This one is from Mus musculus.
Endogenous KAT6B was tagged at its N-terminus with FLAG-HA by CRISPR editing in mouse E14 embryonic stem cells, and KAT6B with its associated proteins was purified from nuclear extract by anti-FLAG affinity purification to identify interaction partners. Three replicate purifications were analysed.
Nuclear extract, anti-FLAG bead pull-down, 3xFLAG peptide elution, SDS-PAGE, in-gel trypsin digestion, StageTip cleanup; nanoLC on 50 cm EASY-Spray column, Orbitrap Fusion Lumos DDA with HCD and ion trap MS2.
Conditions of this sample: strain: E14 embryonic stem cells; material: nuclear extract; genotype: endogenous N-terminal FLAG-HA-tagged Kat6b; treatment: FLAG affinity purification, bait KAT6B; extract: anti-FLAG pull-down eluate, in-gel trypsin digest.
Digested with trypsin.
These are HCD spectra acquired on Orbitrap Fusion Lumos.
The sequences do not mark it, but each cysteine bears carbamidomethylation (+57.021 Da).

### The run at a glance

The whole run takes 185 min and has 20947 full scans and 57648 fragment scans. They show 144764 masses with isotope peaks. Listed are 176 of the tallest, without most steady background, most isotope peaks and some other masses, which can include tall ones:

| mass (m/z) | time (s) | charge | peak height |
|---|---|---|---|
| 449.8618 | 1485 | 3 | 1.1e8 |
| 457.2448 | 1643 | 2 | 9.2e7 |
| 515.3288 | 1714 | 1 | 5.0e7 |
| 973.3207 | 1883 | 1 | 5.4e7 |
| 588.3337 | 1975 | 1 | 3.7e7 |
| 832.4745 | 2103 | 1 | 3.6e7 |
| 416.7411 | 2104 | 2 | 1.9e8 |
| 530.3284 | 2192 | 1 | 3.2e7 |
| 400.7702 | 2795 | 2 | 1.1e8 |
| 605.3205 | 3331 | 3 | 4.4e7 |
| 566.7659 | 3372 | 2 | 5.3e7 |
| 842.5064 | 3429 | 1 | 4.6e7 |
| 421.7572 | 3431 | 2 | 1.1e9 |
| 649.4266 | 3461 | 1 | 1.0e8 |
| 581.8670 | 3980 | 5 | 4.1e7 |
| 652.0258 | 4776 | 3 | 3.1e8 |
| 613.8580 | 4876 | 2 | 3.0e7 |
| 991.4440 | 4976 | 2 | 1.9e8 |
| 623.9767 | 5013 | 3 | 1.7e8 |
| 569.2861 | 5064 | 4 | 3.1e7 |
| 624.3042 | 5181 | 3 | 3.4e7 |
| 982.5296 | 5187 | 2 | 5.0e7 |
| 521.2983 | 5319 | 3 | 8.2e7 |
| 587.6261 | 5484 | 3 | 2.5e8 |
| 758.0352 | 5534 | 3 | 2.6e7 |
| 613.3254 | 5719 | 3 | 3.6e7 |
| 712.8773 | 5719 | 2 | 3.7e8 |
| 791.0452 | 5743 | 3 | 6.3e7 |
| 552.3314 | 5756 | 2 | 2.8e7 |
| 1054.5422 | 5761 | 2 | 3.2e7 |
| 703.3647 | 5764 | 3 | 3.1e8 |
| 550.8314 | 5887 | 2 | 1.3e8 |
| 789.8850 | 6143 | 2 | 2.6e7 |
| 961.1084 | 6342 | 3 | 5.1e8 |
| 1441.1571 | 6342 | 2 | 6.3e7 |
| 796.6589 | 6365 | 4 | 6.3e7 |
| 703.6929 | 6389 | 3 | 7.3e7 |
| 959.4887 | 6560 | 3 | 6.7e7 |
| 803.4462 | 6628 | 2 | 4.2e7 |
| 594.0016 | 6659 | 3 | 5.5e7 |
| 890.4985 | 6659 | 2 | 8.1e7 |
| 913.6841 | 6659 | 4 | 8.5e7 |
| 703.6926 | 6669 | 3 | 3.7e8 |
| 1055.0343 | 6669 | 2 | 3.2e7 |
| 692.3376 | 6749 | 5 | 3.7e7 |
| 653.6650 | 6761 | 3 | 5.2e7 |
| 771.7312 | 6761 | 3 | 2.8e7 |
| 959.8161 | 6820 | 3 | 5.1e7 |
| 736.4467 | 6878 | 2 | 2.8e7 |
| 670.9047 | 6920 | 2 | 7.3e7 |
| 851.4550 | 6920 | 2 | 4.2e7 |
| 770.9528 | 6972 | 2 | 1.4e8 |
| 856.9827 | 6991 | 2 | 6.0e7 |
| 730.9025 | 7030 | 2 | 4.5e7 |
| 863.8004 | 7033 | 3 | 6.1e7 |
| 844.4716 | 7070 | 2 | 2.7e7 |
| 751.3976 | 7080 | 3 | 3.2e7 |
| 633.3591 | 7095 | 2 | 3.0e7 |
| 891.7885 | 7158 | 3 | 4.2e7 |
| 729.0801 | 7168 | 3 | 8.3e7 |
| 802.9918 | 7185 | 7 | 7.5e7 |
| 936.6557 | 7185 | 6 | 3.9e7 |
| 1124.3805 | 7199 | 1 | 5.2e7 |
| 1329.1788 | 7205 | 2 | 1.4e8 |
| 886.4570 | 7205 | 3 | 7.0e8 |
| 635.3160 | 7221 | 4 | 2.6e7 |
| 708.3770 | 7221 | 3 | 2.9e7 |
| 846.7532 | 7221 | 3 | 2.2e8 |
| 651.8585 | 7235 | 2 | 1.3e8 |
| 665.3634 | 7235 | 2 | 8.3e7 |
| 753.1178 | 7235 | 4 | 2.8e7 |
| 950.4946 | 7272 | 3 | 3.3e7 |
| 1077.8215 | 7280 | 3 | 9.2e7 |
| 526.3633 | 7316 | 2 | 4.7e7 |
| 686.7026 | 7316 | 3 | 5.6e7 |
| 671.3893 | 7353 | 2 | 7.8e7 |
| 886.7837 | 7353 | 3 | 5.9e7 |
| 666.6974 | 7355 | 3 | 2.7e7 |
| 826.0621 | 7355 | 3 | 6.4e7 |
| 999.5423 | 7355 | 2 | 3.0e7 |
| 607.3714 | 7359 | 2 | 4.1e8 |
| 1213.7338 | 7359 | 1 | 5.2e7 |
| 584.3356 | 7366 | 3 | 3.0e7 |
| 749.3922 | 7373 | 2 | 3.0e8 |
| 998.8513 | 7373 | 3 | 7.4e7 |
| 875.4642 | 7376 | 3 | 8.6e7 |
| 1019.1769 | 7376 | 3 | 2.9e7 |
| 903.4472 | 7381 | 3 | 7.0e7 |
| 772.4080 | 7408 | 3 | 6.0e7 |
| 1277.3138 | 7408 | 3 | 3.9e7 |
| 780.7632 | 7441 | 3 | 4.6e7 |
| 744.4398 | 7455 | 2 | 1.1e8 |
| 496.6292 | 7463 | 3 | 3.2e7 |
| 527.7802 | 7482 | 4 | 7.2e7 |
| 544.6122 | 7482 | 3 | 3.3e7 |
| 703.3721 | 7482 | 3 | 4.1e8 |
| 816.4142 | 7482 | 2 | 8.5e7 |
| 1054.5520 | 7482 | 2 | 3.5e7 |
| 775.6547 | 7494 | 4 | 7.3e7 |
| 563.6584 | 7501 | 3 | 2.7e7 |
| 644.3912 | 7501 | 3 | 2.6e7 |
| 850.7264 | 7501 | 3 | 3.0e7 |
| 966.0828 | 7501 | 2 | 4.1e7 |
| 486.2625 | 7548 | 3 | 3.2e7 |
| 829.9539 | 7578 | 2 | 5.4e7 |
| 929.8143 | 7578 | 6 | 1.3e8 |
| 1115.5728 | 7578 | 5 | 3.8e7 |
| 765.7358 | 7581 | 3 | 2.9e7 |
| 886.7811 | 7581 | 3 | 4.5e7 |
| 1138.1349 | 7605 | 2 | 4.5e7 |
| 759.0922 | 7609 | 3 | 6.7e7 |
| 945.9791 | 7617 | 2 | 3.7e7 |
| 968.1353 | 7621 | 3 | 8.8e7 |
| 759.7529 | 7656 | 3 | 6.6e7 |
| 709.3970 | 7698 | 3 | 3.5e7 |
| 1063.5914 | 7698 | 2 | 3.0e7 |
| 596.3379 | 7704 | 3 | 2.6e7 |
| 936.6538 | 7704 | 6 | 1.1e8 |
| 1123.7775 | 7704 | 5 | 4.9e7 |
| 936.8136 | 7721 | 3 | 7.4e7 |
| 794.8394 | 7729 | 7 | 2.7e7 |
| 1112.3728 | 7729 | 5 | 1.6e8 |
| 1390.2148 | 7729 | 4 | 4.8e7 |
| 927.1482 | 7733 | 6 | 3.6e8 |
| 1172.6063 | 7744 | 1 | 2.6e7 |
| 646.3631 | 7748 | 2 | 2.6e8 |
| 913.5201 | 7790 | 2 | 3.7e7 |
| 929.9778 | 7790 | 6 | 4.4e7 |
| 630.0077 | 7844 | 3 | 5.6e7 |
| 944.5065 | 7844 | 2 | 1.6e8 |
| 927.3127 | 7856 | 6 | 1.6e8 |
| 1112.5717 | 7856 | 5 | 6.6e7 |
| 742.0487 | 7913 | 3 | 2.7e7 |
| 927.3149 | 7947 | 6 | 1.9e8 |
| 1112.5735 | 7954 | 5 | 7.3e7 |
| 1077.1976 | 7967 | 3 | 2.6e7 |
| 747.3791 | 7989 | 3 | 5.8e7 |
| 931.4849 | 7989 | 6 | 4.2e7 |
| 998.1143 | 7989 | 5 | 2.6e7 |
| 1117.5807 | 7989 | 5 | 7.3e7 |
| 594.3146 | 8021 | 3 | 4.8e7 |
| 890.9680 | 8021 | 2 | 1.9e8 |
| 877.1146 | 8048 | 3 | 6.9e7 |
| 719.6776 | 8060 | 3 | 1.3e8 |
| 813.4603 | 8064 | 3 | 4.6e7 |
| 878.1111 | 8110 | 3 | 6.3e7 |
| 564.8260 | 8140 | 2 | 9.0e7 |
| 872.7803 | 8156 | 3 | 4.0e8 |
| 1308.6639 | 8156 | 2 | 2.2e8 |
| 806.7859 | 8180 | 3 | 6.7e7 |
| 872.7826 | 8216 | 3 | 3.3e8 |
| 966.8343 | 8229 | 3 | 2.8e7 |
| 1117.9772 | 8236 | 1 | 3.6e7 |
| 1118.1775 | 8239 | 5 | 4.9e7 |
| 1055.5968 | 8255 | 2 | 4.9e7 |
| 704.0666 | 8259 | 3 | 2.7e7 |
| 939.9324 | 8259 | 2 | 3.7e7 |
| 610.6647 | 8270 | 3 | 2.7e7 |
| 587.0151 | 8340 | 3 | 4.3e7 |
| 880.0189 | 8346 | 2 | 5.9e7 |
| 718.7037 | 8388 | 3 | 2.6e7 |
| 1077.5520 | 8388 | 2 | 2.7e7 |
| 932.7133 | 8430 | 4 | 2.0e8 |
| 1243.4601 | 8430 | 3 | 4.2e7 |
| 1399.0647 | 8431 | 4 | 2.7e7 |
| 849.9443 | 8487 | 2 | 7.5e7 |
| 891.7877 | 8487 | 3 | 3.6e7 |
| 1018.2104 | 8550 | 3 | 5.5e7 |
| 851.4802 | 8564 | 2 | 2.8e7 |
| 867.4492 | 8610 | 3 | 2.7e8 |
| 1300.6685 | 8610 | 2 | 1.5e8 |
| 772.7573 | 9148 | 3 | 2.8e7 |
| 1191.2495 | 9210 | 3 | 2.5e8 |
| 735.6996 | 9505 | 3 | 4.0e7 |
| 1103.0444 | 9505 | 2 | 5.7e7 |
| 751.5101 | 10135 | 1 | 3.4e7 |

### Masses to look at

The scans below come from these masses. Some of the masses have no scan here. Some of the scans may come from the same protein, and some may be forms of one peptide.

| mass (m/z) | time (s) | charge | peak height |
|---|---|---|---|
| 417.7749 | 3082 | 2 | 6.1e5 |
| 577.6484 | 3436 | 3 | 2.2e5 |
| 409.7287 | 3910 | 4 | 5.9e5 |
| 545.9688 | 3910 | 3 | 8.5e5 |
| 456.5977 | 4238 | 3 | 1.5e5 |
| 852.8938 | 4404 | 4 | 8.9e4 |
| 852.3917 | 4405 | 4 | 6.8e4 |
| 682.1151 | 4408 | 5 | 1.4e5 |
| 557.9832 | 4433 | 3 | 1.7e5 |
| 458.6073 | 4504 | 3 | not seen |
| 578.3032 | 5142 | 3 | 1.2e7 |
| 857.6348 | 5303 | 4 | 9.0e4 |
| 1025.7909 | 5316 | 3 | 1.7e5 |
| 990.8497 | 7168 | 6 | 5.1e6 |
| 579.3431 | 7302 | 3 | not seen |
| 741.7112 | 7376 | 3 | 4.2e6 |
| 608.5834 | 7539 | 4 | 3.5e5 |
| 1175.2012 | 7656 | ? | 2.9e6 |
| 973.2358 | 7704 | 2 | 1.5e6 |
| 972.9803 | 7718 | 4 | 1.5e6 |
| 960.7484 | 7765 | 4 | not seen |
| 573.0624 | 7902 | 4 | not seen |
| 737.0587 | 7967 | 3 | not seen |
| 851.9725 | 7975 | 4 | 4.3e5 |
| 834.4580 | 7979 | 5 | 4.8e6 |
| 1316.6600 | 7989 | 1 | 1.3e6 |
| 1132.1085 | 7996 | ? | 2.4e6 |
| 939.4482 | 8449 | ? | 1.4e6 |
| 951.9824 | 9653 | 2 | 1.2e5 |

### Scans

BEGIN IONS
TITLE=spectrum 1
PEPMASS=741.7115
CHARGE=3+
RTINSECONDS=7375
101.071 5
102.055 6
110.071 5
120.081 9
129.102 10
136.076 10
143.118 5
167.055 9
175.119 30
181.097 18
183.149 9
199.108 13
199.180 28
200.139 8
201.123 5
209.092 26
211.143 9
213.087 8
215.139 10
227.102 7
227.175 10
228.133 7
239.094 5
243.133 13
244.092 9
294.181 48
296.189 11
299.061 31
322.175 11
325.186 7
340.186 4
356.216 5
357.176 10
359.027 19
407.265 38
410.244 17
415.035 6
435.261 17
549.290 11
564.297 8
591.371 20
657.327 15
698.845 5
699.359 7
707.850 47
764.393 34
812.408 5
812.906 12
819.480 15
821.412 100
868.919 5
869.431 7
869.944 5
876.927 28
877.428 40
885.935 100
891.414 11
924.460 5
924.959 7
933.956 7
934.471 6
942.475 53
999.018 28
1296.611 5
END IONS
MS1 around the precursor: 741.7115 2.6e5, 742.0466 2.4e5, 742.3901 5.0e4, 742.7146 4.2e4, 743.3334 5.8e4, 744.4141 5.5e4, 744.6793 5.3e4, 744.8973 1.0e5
Fragment annotation: 175.119 (y1), 591.371 (y4), 296.189 (y4^2), 819.480 (y6), 410.244 (y6^2), 549.290 (y8^2), 657.327 (y10^2), 707.850 (y11^2), 764.393 (y12^2), 821.412 (y13^2), 885.935 (y14^2), 942.475 (y15^2), 999.018 (y16^2), 227.102 (b2), 340.186 (b3), 1296.611 (y10-NH3), 698.845 (y11-H2O^2), 812.408 (y13-H2O^2), 812.906 (y13-NH3^2), 876.927 (y14-H2O^2), 877.428 (y14-NH3^2), 933.956 (y15-NH3^2), 209.092 (b2-H2O), 322.175 (b3-H2O), 435.261 (b4-H2O), 564.297 (b5-H2O), 102.055 (a1), 199.108 (a2), 183.149 (int(PL-CO)), 199.180 (int(LL-CO)), 200.139 (int(NL-CO)), 211.143 (int(PL)), 215.139 (int(LT)), 227.175 (int(LL)), 228.133 (int(NL)), 243.133 (int(LE)), 244.092 (int(EN)), 356.216 (int(LLE)), 357.176 (int(LEN)), 120.081 (immonium F), 136.076 (immonium Y)
Best hit: EPLLENLTSEYDLDLFRR
Estimated probability: 0.99

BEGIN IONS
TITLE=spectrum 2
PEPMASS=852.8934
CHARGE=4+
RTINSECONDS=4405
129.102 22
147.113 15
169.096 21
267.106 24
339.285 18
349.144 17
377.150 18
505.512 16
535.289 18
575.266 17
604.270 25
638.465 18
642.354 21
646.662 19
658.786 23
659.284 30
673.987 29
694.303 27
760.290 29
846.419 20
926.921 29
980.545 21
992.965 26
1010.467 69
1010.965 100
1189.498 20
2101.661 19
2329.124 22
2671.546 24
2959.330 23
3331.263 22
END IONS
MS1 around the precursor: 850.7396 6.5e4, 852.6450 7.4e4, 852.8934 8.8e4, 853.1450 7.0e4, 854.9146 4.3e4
Fragment annotation: 642.354 (y5), 980.545 (y9), 846.419 (y17^2), 1010.467 (y20^2), 673.987 (y20^3), 267.106 (b2), 658.786 (b11^2), 694.303 (b12^2), 2959.330 (y29-H2O), 659.284 (b11^2 13C), 1010.965 (y20^2 13C)
Best hit: EHYLRDDIGCGAPACSACGGAHAGPALELQPR isolated at M+2
Estimated probability: 0.60

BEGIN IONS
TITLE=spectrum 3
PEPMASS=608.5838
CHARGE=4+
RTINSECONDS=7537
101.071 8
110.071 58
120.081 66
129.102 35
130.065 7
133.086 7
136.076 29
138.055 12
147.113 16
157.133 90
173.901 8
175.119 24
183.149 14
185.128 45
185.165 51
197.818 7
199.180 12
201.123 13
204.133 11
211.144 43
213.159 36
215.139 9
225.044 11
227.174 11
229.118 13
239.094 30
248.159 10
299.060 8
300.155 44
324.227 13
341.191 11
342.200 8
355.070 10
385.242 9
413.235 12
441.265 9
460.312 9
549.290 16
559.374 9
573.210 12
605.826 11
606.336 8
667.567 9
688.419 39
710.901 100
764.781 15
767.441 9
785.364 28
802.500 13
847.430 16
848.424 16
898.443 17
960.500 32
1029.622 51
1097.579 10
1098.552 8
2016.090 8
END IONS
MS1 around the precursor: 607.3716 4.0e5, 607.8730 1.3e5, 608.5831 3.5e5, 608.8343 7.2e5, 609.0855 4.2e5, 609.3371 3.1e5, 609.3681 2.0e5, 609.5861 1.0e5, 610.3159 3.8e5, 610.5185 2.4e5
Fragment annotation: 147.113 (y1), 204.133 (y2), 341.191 (y3), 847.430 (y7), 960.500 (y8), 1097.579 (y9), 549.290 (y9^2), 605.826 (y10^2), 710.901 (y12^2), 767.441 (y13^2), 213.159 (b2), 441.265 (b4), 785.364 (b7), 898.443 (b8), 129.102 (y1-H2O), 185.165 (a2), 324.227 (int(LLP)), 342.200 (int(LLD)), 110.071 (immonium H), 136.076 (immonium Y)
Best hit: VLLDDDNLLPLLHLTIEYHGK
Estimated probability: 0.99

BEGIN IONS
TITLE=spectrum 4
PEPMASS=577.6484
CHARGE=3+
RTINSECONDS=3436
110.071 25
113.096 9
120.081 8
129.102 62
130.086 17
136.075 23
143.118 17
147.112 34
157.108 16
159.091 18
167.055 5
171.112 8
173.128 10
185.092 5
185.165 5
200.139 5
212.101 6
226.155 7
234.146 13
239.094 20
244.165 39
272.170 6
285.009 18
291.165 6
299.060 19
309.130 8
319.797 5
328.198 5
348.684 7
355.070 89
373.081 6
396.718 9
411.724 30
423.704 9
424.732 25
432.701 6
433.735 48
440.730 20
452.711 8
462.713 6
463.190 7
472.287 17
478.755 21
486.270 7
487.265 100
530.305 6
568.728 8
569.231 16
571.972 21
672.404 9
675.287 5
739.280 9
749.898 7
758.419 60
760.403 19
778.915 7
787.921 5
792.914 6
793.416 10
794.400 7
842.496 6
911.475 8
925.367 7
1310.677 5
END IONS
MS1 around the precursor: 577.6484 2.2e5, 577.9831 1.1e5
Fragment annotation: 147.112 (y1), 234.146 (y2), 291.165 (y3), 760.403 (y7), 487.265 (y9^2), 787.921 (y14^2), 530.305 (b4), 758.419 (b6), 486.270 (b8^2), 792.914 (b14^2), 129.102 (y1-H2O), 130.086 (y1-NH3), 478.755 (y9-NH3^2), 778.915 (y14-H2O^2), 571.972 (precursor-NH3^3), 136.075 (immonium Y), 793.416 (b14^2 13C)
Best hit: RPIYIDGRPVLCGSK
Estimated probability: 0.99

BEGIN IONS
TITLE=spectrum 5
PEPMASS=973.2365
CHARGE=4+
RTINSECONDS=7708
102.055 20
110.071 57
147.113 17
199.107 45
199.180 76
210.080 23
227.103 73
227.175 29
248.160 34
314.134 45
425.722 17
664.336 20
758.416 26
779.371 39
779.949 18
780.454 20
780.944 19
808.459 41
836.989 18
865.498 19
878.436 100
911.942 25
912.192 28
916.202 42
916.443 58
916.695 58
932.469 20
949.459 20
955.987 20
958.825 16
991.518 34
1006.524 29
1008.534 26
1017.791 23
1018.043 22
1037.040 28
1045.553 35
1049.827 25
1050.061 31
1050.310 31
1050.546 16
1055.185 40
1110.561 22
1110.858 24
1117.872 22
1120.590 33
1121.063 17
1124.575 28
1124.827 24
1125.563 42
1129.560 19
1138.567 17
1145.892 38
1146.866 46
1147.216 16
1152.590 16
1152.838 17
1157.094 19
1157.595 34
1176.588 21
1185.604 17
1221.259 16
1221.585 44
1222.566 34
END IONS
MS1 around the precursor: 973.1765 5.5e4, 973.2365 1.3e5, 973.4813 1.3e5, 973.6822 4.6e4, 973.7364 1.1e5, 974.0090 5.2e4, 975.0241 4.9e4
Fragment annotation: 147.113 (y1), 248.160 (y2), 1006.524 (y9), 955.987 (y17^2), 991.518 (y18^2), 1176.588 (y22^2), 1145.892 (y31^3), 1221.259 (y33^3), 916.202 (y33^4), 227.175 (b2), 916.443 (b16-H2O^2), 199.180 (a2), 314.134 (int(PES)), 102.055 (immonium E), 110.071 (immonium H), 1221.585 (y33^3 13C)
Best hit: LLPESWGFLCPVHTPDGAPCGLLNHLTAVCEVVTK isolated at M+2
Estimated probability: 0.60

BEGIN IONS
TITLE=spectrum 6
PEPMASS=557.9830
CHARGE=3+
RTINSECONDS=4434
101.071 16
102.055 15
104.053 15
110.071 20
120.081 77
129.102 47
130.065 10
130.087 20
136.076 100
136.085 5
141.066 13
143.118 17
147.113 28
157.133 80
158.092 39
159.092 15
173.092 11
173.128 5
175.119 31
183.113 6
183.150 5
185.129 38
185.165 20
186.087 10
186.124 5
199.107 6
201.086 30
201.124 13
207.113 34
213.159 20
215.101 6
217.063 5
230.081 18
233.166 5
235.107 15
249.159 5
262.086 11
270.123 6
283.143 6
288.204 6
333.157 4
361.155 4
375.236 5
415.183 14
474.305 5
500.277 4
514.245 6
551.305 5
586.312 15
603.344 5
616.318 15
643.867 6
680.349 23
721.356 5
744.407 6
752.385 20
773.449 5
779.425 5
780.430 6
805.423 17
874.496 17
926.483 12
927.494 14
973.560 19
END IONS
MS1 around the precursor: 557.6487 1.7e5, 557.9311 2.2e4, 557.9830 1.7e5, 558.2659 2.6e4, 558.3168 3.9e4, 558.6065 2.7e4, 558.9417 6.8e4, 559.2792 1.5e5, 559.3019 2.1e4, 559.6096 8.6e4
Fragment annotation: 147.113 (y1), 773.449 (y6), 874.496 (y7), 973.560 (y8), 643.867 (y11^2), 185.129 (b2), 129.102 (y1-H2O), 130.087 (y1-NH3), 779.425 (b8-H2O), 157.133 (a2), 415.183 (int(AEVD)), 101.071 (immonium Q), 102.055 (immonium E), 780.430 (b8-H2O 13C)
Best hit: ALAEVDVVTLEQQKK isolated at M+1
Estimated probability: 0.90

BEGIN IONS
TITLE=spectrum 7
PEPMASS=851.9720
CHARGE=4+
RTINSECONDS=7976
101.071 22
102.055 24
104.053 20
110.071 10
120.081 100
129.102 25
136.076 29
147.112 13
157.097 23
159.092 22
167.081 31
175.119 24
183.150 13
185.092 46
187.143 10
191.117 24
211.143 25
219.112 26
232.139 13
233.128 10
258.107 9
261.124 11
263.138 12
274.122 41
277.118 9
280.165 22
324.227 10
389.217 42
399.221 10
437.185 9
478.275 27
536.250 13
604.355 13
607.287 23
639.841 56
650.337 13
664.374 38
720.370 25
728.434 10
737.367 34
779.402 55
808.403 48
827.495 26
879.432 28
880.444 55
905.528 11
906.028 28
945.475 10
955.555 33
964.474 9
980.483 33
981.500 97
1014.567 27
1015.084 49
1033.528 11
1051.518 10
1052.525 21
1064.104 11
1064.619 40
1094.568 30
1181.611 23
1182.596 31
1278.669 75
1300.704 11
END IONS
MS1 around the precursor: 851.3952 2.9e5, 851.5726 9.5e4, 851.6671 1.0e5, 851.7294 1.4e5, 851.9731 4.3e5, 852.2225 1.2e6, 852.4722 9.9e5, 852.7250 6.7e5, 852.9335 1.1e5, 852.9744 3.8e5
Fragment annotation: 175.119 (y1), 232.139 (y2), 478.275 (y4), 664.374 (y6), 779.402 (y7), 880.444 (y8), 981.500 (y9), 1094.568 (y10), 1181.611 (y11), 1278.669 (y12), 639.841 (y12^2), 219.112 (b2), 1014.567 (b17^2), 1064.104 (b18^2), 964.474 (y9-NH3), 191.117 (a2), 129.102 (int(VG-CO)), 157.097 (int(VG)), 167.081 (int(PS-H2O)), 183.150 (int(PL-CO)), 185.092 (int(PS)), 211.143 (int(PL)), 233.128 (int(PY-CO)), 258.107 (int(QE)), 261.124 (int(PY)), 277.118 (int(FE)), 324.227 (int(PLL)), 389.217 (int(PYK)), 399.221 (int(PSIT)), 101.071 (immonium Q), 102.055 (immonium E), 120.081 (immonium F), 136.076 (immonium Y)
Best hit: FAPYKPQEILLKPLLFEVPSITTDSVFVGR
Estimated probability: 0.90
Probably co-isolated: LCYVALDFEQEMATAASSSSLEK (3+), giving 147.112 (y1), 274.122 (b2), 437.185 (b3), 536.250 (b4), 607.287 (b5), 650.337 (y6), 720.370 (b6), 737.367 (y7), 808.403 (y8), 879.432 (y9), 980.483 (y10), 1051.518 (y11)

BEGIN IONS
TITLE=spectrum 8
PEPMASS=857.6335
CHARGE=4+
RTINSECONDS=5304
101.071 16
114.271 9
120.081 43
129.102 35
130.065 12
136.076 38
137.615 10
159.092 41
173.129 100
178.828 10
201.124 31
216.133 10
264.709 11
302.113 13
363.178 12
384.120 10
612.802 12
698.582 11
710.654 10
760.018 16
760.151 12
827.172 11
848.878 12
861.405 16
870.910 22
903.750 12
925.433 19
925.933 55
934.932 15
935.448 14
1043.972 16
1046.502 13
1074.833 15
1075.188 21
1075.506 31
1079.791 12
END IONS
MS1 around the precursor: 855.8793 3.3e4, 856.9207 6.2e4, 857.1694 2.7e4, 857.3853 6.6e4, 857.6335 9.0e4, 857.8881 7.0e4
Fragment annotation: 935.448 (y8), 861.405 (y16^2), 925.433 (y18^2), 1046.502 (y20^2), 760.018 (y21^3), 201.124 (b2), 129.102 (y1-H2O), 216.133 (y2-H2O), 173.129 (a2), 302.113 (int(DW)), 120.081 (immonium F), 159.092 (immonium W), 925.933 (y18^2 13C)
Best hit: LSENNCSLDDWEIGAGHLSSSAFNSEKNESK isolated at M+2
Estimated probability: 0.45
Not ruled out: LSEN[+0.9840]NCSLDDWEIGAGHLSSSAFNSEKNESK isolated at M+1 (0.05); LSENN[+0.9840]CSLDDWEIGAGHLSSSAFNSEKNESK isolated at M+1 (0.05)

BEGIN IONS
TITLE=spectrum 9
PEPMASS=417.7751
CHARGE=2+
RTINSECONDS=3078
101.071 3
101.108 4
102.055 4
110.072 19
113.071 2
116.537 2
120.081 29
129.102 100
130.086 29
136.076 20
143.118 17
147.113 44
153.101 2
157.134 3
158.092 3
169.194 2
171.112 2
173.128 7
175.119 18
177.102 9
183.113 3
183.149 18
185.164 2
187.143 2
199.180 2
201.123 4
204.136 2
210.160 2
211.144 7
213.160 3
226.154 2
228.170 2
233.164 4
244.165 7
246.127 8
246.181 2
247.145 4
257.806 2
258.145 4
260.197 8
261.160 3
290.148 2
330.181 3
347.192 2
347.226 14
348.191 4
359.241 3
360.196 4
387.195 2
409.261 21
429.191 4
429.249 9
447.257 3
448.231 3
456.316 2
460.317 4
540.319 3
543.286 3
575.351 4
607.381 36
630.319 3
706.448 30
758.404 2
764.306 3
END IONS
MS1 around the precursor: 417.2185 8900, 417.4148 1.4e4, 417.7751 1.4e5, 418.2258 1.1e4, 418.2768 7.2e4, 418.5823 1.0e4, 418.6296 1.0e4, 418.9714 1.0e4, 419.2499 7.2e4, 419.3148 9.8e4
Fragment annotation: 147.113 (y1), 260.197 (y2), 347.226 (y3), 460.317 (y4), 607.381 (y5), 706.448 (y6), 228.170 (b2), 575.351 (b5), 129.102 (y1-H2O), 130.086 (y1-NH3), 210.160 (b2-H2O), 211.144 (b2-NH3), 101.108 (a1), 409.261 (precursor-NH3^2), 173.128 (int(LS-CO)), 183.113 (int(LS-H2O)), 201.123 (int(LS)), 233.164 (int(FL-CO)), 247.145 (int(VF)), 261.160 (int(FL)), 330.181 (int(FLS-H2O)), 348.191 (int(FLS)), 447.257 (int(VFLS)), 120.081 (immonium F)
Best hit: KVFLSIK
Estimated probability: 0.99

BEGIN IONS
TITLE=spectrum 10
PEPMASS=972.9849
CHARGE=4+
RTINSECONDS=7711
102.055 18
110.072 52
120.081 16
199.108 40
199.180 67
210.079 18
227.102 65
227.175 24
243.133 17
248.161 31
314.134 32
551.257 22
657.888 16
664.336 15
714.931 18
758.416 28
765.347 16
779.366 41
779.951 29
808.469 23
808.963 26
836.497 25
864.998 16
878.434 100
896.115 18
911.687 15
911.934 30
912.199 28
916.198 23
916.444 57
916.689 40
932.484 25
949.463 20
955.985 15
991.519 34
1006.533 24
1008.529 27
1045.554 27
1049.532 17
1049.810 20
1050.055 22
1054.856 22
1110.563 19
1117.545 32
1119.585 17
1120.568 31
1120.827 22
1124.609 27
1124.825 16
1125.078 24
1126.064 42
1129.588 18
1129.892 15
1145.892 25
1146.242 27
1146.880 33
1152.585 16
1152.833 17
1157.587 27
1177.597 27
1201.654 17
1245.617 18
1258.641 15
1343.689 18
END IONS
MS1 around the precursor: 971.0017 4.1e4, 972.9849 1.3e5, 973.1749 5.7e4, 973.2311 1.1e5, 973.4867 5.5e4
Fragment annotation: 248.161 (y2), 1006.533 (y9), 955.985 (y17^2), 991.519 (y18^2), 1126.064 (y21^2), 1054.856 (y29^3), 1145.892 (y31^3), 916.198 (y33^4), 227.175 (b2), 1117.545 (y21-NH3^2), 916.444 (b16-H2O^2), 199.180 (a2), 314.134 (int(PES)), 102.055 (immonium E), 110.072 (immonium H), 120.081 (immonium F)
Best hit: LLPESWGFLCPVHTPDGAPCGLLNHLTAVCEVVTK isolated at M+1
Estimated probability: 0.60

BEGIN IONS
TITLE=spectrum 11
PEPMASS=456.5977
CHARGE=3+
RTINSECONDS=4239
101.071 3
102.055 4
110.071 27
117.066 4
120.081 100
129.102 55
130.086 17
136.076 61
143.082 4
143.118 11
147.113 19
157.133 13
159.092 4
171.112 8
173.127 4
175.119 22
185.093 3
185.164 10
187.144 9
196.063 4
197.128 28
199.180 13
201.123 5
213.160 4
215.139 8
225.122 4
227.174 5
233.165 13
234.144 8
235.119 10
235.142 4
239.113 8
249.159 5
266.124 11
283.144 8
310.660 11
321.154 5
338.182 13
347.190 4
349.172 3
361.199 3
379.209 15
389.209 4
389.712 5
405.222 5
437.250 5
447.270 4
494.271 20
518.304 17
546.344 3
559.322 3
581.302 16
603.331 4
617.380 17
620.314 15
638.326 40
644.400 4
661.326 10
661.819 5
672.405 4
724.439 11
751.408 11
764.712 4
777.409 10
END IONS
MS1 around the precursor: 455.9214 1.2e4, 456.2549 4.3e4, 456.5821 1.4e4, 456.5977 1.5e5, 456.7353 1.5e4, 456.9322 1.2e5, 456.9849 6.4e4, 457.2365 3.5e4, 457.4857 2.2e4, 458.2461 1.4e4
Fragment annotation: 175.119 (y1), 338.182 (y2), 437.250 (y3), 494.271 (y4), 581.302 (y5), 638.326 (y6), 751.408 (y7), 405.222 (b4), 518.304 (b5), 617.380 (b6), 321.154 (y2-NH3), 620.314 (y6-H2O), 310.660 (y6-H2O^2), 447.270 (int(PHVL)), 110.071 (immonium H), 136.076 (immonium Y)
Best hit: APHVLVLGSGVYR
Estimated probability: 0.99

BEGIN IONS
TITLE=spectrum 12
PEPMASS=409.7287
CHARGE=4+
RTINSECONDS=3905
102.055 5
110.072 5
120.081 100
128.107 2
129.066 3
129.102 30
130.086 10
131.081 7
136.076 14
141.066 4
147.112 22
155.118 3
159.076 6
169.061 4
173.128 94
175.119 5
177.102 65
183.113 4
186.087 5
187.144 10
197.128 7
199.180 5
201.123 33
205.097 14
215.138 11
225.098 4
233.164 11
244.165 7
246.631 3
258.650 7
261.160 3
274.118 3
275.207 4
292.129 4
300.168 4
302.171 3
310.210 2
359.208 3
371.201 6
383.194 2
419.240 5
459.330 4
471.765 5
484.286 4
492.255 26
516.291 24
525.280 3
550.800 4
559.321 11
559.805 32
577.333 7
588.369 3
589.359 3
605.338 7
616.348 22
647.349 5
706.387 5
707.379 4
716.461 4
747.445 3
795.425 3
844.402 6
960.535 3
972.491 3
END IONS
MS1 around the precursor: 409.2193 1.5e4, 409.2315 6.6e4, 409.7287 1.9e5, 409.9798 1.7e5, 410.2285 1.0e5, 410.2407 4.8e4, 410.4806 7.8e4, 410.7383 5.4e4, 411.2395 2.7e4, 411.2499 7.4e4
Fragment annotation: 147.112 (y1), 275.207 (y2), 459.330 (y4), 588.369 (y5), 716.461 (y6), 960.535 (y8), 516.291 (y9^2), 559.805 (y10^2), 616.348 (y11^2), 205.097 (b2), 292.129 (b3), 129.102 (y1-H2O), 130.086 (y1-NH3), 471.765 (y8-H2O^2), 550.800 (y10-H2O^2), 274.118 (b3-H2O), 177.102 (a2), 131.081 (int(SA-CO)), 141.066 (int(SA-H2O)), 159.076 (int(SA)), 173.128 (int(SL-CO)), 183.113 (int(SL-H2O)), 201.123 (int(SL)), 102.055 (immonium E), 120.081 (immonium F)
Best hit: GFSLLSAEDKEALKK
Estimated probability: 0.99

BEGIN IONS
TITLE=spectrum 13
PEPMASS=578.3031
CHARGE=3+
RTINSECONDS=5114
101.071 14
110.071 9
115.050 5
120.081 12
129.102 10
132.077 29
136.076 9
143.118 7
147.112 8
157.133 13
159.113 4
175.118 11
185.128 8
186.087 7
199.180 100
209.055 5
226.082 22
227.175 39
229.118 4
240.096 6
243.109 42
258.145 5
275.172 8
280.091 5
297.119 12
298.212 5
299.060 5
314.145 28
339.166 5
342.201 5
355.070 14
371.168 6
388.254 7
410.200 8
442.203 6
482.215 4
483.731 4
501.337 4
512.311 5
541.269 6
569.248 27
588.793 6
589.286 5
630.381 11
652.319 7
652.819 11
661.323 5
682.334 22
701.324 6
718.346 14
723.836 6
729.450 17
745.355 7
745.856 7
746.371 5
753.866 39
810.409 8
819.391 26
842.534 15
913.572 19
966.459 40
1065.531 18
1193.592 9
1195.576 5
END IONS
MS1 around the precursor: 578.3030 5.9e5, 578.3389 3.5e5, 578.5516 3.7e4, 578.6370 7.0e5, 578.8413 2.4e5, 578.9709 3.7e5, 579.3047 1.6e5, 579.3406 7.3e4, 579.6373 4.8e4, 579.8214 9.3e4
Fragment annotation: 175.118 (y1), 482.215 (y3), 569.248 (y4), 682.334 (y5), 819.391 (y6), 410.200 (y6^2), 966.459 (y7), 483.731 (y7^2), 1065.531 (y8), 1193.592 (y9), 661.323 (y10^2), 718.346 (y11^2), 753.866 (y12^2), 810.409 (y13^2), 227.175 (b2), 298.212 (b3), 652.319 (y10-H2O^2), 652.819 (y10-NH3^2), 745.355 (y12-NH3^2), 199.180 (a2), 157.133 (int(LA-CO)), 185.128 (int(LA)), 186.087 (int(AN)), 243.109 (int(NQ)), 314.145 (int(ANQ)), 371.168 (int(NQQ)), 442.203 (int(ANQQ)), 101.071 (immonium Q), 110.071 (immonium H), 120.081 (immonium F), 745.856 (y12-NH3^2 13C)
Best hit: LLANQQVFHISCFR
Estimated probability: 0.99

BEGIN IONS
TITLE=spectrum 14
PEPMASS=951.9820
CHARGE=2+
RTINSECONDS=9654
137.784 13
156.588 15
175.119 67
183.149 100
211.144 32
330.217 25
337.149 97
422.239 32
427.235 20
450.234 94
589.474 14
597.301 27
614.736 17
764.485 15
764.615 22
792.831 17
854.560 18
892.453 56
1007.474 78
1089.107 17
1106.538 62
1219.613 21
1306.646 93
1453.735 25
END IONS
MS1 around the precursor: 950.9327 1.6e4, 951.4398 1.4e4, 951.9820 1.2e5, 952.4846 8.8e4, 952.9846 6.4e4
Fragment annotation: 175.119 (y1), 892.453 (y7), 1007.474 (y8), 1106.538 (y9), 1219.613 (y10), 1306.646 (y11), 1453.735 (y12), 337.149 (b3), 450.234 (b4), 597.301 (b5), 422.239 (a4), 183.149 (int(PL-CO)), 211.144 (int(PL))
Best hit: [-17.0265]-QQPLFSLVDFEQVVDR
Estimated probability: 0.99

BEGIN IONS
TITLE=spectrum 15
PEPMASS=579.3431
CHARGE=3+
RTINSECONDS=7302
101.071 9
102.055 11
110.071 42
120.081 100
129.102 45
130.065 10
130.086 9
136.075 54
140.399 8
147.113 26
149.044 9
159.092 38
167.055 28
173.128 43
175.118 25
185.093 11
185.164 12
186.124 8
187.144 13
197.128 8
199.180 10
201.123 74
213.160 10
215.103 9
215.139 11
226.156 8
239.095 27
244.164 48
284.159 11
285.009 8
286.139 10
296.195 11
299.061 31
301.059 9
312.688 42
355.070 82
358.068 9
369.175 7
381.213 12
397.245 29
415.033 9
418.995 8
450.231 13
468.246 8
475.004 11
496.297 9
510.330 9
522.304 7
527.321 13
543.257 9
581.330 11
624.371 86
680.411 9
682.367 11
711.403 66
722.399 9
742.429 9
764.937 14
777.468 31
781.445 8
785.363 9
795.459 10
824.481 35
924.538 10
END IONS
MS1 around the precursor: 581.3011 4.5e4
Fragment annotation: 147.113 (y1), 244.164 (y2), 527.321 (y5), 624.371 (y6), 312.688 (y6^2), 711.403 (y7), 824.481 (y8), 201.123 (b2), 742.429 (b7), 129.102 (y1-H2O), 130.086 (y1-NH3), 226.156 (y2-H2O), 296.195 (b3-H2O), 397.245 (b4-H2O), 510.330 (b5-H2O), 795.459 (b8-H2O), 173.128 (a2), 284.159 (int(PSV)), 286.139 (int(VDA)), 369.175 (int(SPPS)), 381.213 (int(PPSV))
Best hit: ISLTIVDAVISPPSVPK
Estimated probability: 0.99

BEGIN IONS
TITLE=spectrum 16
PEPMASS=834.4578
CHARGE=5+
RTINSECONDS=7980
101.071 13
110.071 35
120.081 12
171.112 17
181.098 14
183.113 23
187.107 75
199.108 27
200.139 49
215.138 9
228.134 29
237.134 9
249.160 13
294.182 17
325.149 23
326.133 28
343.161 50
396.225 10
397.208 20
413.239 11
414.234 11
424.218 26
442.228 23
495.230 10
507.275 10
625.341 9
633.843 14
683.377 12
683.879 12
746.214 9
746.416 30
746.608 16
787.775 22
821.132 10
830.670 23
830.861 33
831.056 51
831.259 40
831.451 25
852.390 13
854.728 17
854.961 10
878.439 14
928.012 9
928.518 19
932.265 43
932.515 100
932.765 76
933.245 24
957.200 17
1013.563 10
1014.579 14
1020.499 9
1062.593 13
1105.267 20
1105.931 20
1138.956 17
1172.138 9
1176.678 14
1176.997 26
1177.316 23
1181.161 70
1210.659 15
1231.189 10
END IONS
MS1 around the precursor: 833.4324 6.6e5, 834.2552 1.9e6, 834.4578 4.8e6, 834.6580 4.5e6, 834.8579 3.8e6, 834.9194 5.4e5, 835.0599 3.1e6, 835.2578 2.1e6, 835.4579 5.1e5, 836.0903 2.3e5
Fragment annotation: 507.275 (y5), 852.390 (y8), 495.230 (y9^2), 1181.161 (y22^2), 787.775 (y22^3), 1013.563 (y29^3), 1062.593 (y30^3), 1105.267 (y32^3), 1138.956 (y33^3), 228.134 (b2), 343.161 (b3), 442.228 (b4), 325.149 (b3-H2O), 326.133 (b3-NH3), 424.218 (b4-H2O), 101.071 (a1), 200.139 (a2), 414.234 (a4), 830.861 (precursor-NH3^5), 413.239 (int(PTLT)), 110.071 (immonium H), 120.081 (immonium F), 831.056 (precursor-NH3^5 13C), 831.259 (precursor-NH3^5 13C2)
Best hit: QVDVPTLTGAFGILASHVPTLQVLRPGLVVVHTEDGTTTK isolated at M+1
Estimated probability: 0.70
Not ruled out: QVDVPTLTGAFGILASHVPTLQ[+0.9840]VLRPGLVVVHTEDGTTTK (0.05)

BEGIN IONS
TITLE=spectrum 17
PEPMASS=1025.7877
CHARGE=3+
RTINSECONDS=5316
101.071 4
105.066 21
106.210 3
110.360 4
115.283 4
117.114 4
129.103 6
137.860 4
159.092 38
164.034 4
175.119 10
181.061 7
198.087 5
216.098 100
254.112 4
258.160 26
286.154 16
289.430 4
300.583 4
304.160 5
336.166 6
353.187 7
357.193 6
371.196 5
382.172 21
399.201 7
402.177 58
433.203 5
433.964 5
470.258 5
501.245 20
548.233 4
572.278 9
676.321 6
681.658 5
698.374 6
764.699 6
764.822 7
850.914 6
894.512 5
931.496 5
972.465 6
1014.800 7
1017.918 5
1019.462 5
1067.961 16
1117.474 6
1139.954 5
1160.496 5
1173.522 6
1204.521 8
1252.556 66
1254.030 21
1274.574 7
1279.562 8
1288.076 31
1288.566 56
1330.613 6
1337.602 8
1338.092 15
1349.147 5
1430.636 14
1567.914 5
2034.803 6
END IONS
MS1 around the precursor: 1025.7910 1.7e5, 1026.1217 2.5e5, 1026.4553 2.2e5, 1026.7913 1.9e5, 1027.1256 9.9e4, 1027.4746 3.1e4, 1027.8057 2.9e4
Fragment annotation: 175.119 (y1), 304.160 (y2), 433.203 (y3), 548.233 (y4), 676.321 (y5), 1019.462 (y8), 1017.918 (y17^2), 1160.496 (y20^2), 1252.556 (y22^2), 1288.076 (y23^2), 1337.602 (y24^2), 1430.636 (y25^2), 216.098 (b2), 402.177 (b3), 501.245 (b4), 572.278 (b5), 286.154 (y2-H2O), 1117.474 (y9-NH3), 1279.562 (y23-NH3^2), 198.087 (b2-H2O), 357.193 (int(WVA)), 470.258 (int(PSSVV)), 101.071 (immonium Q), 159.092 (immonium W)
Best hit: SQWVAPSSVVLDDEGQNEDDVEKDEER
Estimated probability: 0.90

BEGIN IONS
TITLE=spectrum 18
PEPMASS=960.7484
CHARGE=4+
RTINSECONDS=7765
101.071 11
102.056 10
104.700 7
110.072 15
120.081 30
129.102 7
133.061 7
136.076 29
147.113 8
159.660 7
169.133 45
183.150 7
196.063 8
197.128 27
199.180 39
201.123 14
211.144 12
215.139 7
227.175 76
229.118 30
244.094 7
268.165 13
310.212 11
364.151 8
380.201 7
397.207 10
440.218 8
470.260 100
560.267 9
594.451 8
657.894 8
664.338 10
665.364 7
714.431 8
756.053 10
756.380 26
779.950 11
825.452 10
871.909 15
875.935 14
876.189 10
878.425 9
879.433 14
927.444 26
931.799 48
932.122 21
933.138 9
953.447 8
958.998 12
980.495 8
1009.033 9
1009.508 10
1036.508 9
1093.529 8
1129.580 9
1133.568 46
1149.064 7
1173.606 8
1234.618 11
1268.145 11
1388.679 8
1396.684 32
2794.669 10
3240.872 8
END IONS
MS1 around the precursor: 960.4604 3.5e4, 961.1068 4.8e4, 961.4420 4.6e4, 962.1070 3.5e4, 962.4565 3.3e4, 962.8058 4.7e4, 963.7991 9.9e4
Fragment annotation: 147.113 (y1), 470.260 (y4), 1036.508 (y18^2), 1133.568 (y20^2), 756.053 (y20^3), 1396.684 (y25^2), 980.495 (y26^3), 227.175 (b2), 1009.033 (b18^2), 129.102 (y1-H2O), 958.998 (y17-H2O^2), 199.180 (a2), 169.133 (int(PV-CO)), 183.150 (int(LP-CO)), 197.128 (int(PV)), 201.123 (int(LS)), 211.144 (int(LP)), 268.165 (int(PVA)), 310.212 (int(LPV)), 364.151 (int(AEY)), 397.207 (int(PVAE)), 560.267 (int(PVAEY)), 101.071 (immonium Q), 102.056 (immonium E), 110.072 (immonium H), 120.081 (immonium F), 136.076 (immonium Y)
Best hit: LLLPVAEYFPGMQLPPHLSPFVSEKEGDYIPPEK isolated at M+2
Estimated probability: 0.60

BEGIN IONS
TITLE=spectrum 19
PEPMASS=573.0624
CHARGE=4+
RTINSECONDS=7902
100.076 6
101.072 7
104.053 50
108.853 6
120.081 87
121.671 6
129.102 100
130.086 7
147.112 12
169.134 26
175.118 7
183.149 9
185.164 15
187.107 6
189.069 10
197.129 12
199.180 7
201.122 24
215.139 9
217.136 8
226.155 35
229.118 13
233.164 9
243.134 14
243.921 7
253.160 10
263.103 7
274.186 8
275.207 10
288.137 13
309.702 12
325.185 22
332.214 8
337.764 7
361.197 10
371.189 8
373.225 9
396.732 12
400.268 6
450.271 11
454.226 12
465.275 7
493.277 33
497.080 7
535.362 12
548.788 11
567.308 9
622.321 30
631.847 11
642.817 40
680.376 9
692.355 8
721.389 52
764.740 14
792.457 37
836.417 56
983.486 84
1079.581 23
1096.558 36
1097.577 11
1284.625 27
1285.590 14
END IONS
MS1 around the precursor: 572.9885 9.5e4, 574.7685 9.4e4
Fragment annotation: 147.112 (y1), 275.207 (y2), 493.277 (y4), 622.321 (y5), 721.389 (y6), 361.197 (y6^2), 836.417 (y7), 983.486 (y8), 1096.558 (y9), 548.788 (y9^2), 1284.625 (y11), 642.817 (y11^2), 692.355 (y12^2), 535.362 (b5), 332.214 (b6^2), 792.457 (b7), 396.732 (b7^2), 129.102 (y1-H2O), 130.086 (y1-NH3), 1079.581 (y19-NH3^2), 183.149 (a2), 169.134 (int(PV-CO)), 189.069 (int(GM)), 197.129 (int(PV)), 201.122 (int(VE-CO)), 215.139 (int(EL-CO)), 226.155 (int(PK)), 229.118 (int(VE)), 243.134 (int(EL)), 263.103 (int(FD)), 288.137 (int(VGM)), 325.185 (int(PVQ)), 371.189 (int(QEL)), 454.226 (int(PVQE)), 567.308 (int(PVQEL)), 101.072 (immonium Q), 104.053 (immonium M), 120.081 (immonium F)
Best hit: LPKPVQELVGMIFDVESMKK isolated at M+1
Estimated probability: 0.99

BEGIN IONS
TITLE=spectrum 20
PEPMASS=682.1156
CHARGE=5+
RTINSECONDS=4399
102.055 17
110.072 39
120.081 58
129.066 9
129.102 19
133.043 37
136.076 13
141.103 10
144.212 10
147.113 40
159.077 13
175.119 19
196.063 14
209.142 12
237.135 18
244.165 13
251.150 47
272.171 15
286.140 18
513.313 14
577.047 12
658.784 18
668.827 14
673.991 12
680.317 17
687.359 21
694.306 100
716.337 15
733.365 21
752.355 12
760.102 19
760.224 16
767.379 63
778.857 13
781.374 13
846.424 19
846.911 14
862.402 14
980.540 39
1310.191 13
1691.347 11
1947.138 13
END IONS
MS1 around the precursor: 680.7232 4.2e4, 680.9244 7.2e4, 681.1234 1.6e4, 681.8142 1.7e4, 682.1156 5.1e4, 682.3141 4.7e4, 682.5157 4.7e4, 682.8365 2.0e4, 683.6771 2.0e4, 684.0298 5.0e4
Fragment annotation: 175.119 (y1), 272.171 (y2), 513.313 (y4), 980.540 (y9), 687.359 (y14^2), 767.379 (y15^2), 846.424 (y17^2), 673.991 (y20^3), 658.784 (b11^2), 694.306 (b12^2), 102.055 (a1), 129.066 (int(GA)), 159.077 (int(SA)), 286.140 (int(DIG)), 110.072 (immonium H), 133.043 (immonium C(cam)), 136.076 (immonium Y)
Best hit: EHYLRDDIGCGAPACSACGGAHAGPALELQPR
Estimated probability: 0.90

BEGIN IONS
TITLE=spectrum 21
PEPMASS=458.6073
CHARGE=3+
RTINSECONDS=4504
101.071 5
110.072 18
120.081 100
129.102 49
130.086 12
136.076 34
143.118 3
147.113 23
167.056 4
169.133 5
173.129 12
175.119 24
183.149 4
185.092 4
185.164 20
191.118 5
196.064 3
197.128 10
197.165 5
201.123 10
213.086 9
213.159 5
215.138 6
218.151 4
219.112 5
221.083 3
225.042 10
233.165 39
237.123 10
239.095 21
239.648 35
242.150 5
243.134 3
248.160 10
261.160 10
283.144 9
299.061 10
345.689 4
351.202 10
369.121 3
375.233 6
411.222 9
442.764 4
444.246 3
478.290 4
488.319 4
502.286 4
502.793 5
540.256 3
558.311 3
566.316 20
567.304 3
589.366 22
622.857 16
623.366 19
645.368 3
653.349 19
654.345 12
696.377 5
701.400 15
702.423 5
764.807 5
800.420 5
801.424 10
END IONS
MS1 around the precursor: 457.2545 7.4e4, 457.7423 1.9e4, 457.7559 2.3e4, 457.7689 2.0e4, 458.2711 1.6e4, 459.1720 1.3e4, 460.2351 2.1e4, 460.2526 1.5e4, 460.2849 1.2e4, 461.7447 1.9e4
Fragment annotation: 175.119 (y1), 478.290 (y3), 239.648 (y3^2), 345.689 (y5^2), 502.286 (y8^2), 566.316 (y9^2), 622.857 (y10^2), 233.165 (b4-H2O^2), 101.071 (immonium Q), 120.081 (immonium F)
Best hit: KLQLSLPDFRR isolated at M+1
Estimated probability: 0.99

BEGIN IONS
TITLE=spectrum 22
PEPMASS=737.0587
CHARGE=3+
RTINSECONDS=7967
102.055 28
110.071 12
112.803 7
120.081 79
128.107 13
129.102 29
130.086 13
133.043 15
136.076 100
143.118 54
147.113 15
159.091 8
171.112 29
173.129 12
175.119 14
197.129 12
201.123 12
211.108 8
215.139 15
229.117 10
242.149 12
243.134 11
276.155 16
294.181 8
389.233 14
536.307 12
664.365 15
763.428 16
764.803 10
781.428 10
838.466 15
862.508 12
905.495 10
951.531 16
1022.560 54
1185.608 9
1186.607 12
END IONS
Fragment annotation: 147.113 (y1), 276.155 (y2), 389.233 (y3), 536.307 (y4), 664.365 (y5), 763.428 (y6), 862.508 (y7), 1185.608 (y9), 171.112 (b2), 242.149 (b3), 838.466 (b8), 951.531 (b9), 1022.560 (b10), 129.102 (y1-H2O), 130.086 (y1-NH3), 143.118 (a2), 215.139 (int(LE-CO)), 243.134 (int(LE)), 102.055 (immonium E), 110.071 (immonium H), 120.081 (immonium F), 133.043 (immonium C(cam)), 136.076 (immonium Y), 1186.607 (y9 13C)
Best hit: GLALFHAQLAYCVVQFLEK isolated at M+2
Estimated probability: 0.99

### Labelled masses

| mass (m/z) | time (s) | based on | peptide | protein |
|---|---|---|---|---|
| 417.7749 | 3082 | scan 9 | KVFLSIK | Pes1 |
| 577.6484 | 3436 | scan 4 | RPIYIDGRPVLCGSK | Mcrs1 |
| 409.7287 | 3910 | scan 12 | GFSLLSAEDKEALKK | Parp1 |
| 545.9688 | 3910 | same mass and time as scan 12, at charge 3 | GFSLLSAEDKEALKK | Parp1 |
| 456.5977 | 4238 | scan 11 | APHVLVLGSGVYR | Cad |
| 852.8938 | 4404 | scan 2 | EHYLRDDIGCGAPACSACGGAHAGPALELQPR isolated at M+2 (uncertain) | Dis3, if the peptide is right |
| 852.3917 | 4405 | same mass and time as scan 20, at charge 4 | EHYLRDDIGCGAPACSACGGAHAGPALELQPR | Dis3 |
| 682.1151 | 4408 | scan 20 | EHYLRDDIGCGAPACSACGGAHAGPALELQPR | Dis3 |
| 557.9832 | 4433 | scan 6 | ALAEVDVVTLEQQKK isolated at M+1 | Wdr46 |
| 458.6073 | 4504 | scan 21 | KLQLSLPDFRR isolated at M+1 | Pes1 |
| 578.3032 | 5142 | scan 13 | LLANQQVFHISCFR | Lima1 |
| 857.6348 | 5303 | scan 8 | LSENNCSLDDWEIGAGHLSSSAFNSEKNESK isolated at M+2 (only a guess) | Lima1, if the peptide is right |
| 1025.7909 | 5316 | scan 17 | SQWVAPSSVVLDDEGQNEDDVEKDEER | Dis3 |
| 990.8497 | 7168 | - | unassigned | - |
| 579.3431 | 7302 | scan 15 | ISLTIVDAVISPPSVPK | Polr1b |
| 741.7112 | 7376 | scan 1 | EPLLENLTSEYDLDLFRR | Kat7 |
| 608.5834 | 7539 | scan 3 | VLLDDDNLLPLLHLTIEYHGK | Tubgcp4 |
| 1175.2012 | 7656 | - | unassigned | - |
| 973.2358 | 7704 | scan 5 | LLPESWGFLCPVHTPDGAPCGLLNHLTAVCEVVTK isolated at M+2 (uncertain) | Polr1b, if the peptide is right |
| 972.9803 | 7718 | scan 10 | LLPESWGFLCPVHTPDGAPCGLLNHLTAVCEVVTK isolated at M+1 (uncertain) | Polr1b, if the peptide is right |
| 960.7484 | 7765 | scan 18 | LLLPVAEYFPGMQLPPHLSPFVSEKEGDYIPPEK isolated at M+2 (uncertain) | Pes1, if the peptide is right |
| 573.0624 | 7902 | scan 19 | LPKPVQELVGMIFDVESMKK isolated at M+1 | Parp1 |
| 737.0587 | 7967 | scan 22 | GLALFHAQLAYCVVQFLEK isolated at M+2 | Ppp2r5a |
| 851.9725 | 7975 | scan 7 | FAPYKPQEILLKPLLFEVPSITTDSVFVGR | Tanc1 |
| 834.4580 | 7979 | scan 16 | QVDVPTLTGAFGILASHVPTLQVLRPGLVVVHTEDGTTTK isolated at M+1 (uncertain) | Atp5f1d, if the peptide is right |
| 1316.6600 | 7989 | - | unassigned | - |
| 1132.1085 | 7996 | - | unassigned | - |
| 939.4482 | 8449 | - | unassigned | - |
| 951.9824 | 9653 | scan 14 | [-17.0265]-QQPLFSLVDFEQVVDR | Tubgcp4 |

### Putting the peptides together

- Scans 3 and 14: 2 peptides of Gamma-tubulin complex component 4 (Tubgcp4, Q9D4F8). These scans cover residues 316-331 and 403-423 of its 667 residues.
- Scans 9 and 21: 2 peptides of Pescadillo homolog (Pes1, Q9EQ61). These scans cover residues 26-36 and 180-186 of its 584 residues. Scan 18 may belong here too.
- Scans 12 and 19: 2 peptides of Poly [ADP-ribose] polymerase (Parp1, Q921K2). These scans cover residues 183-197 and 665-684 of its 1014 residues.
- Scans 17 and 20: 2 peptides of Exosome complex exonuclease RRP44 (Dis3, Q9CSH3). These scans cover residues 22-53 and 300-326 of its 958 residues. Scan 2 may belong here too.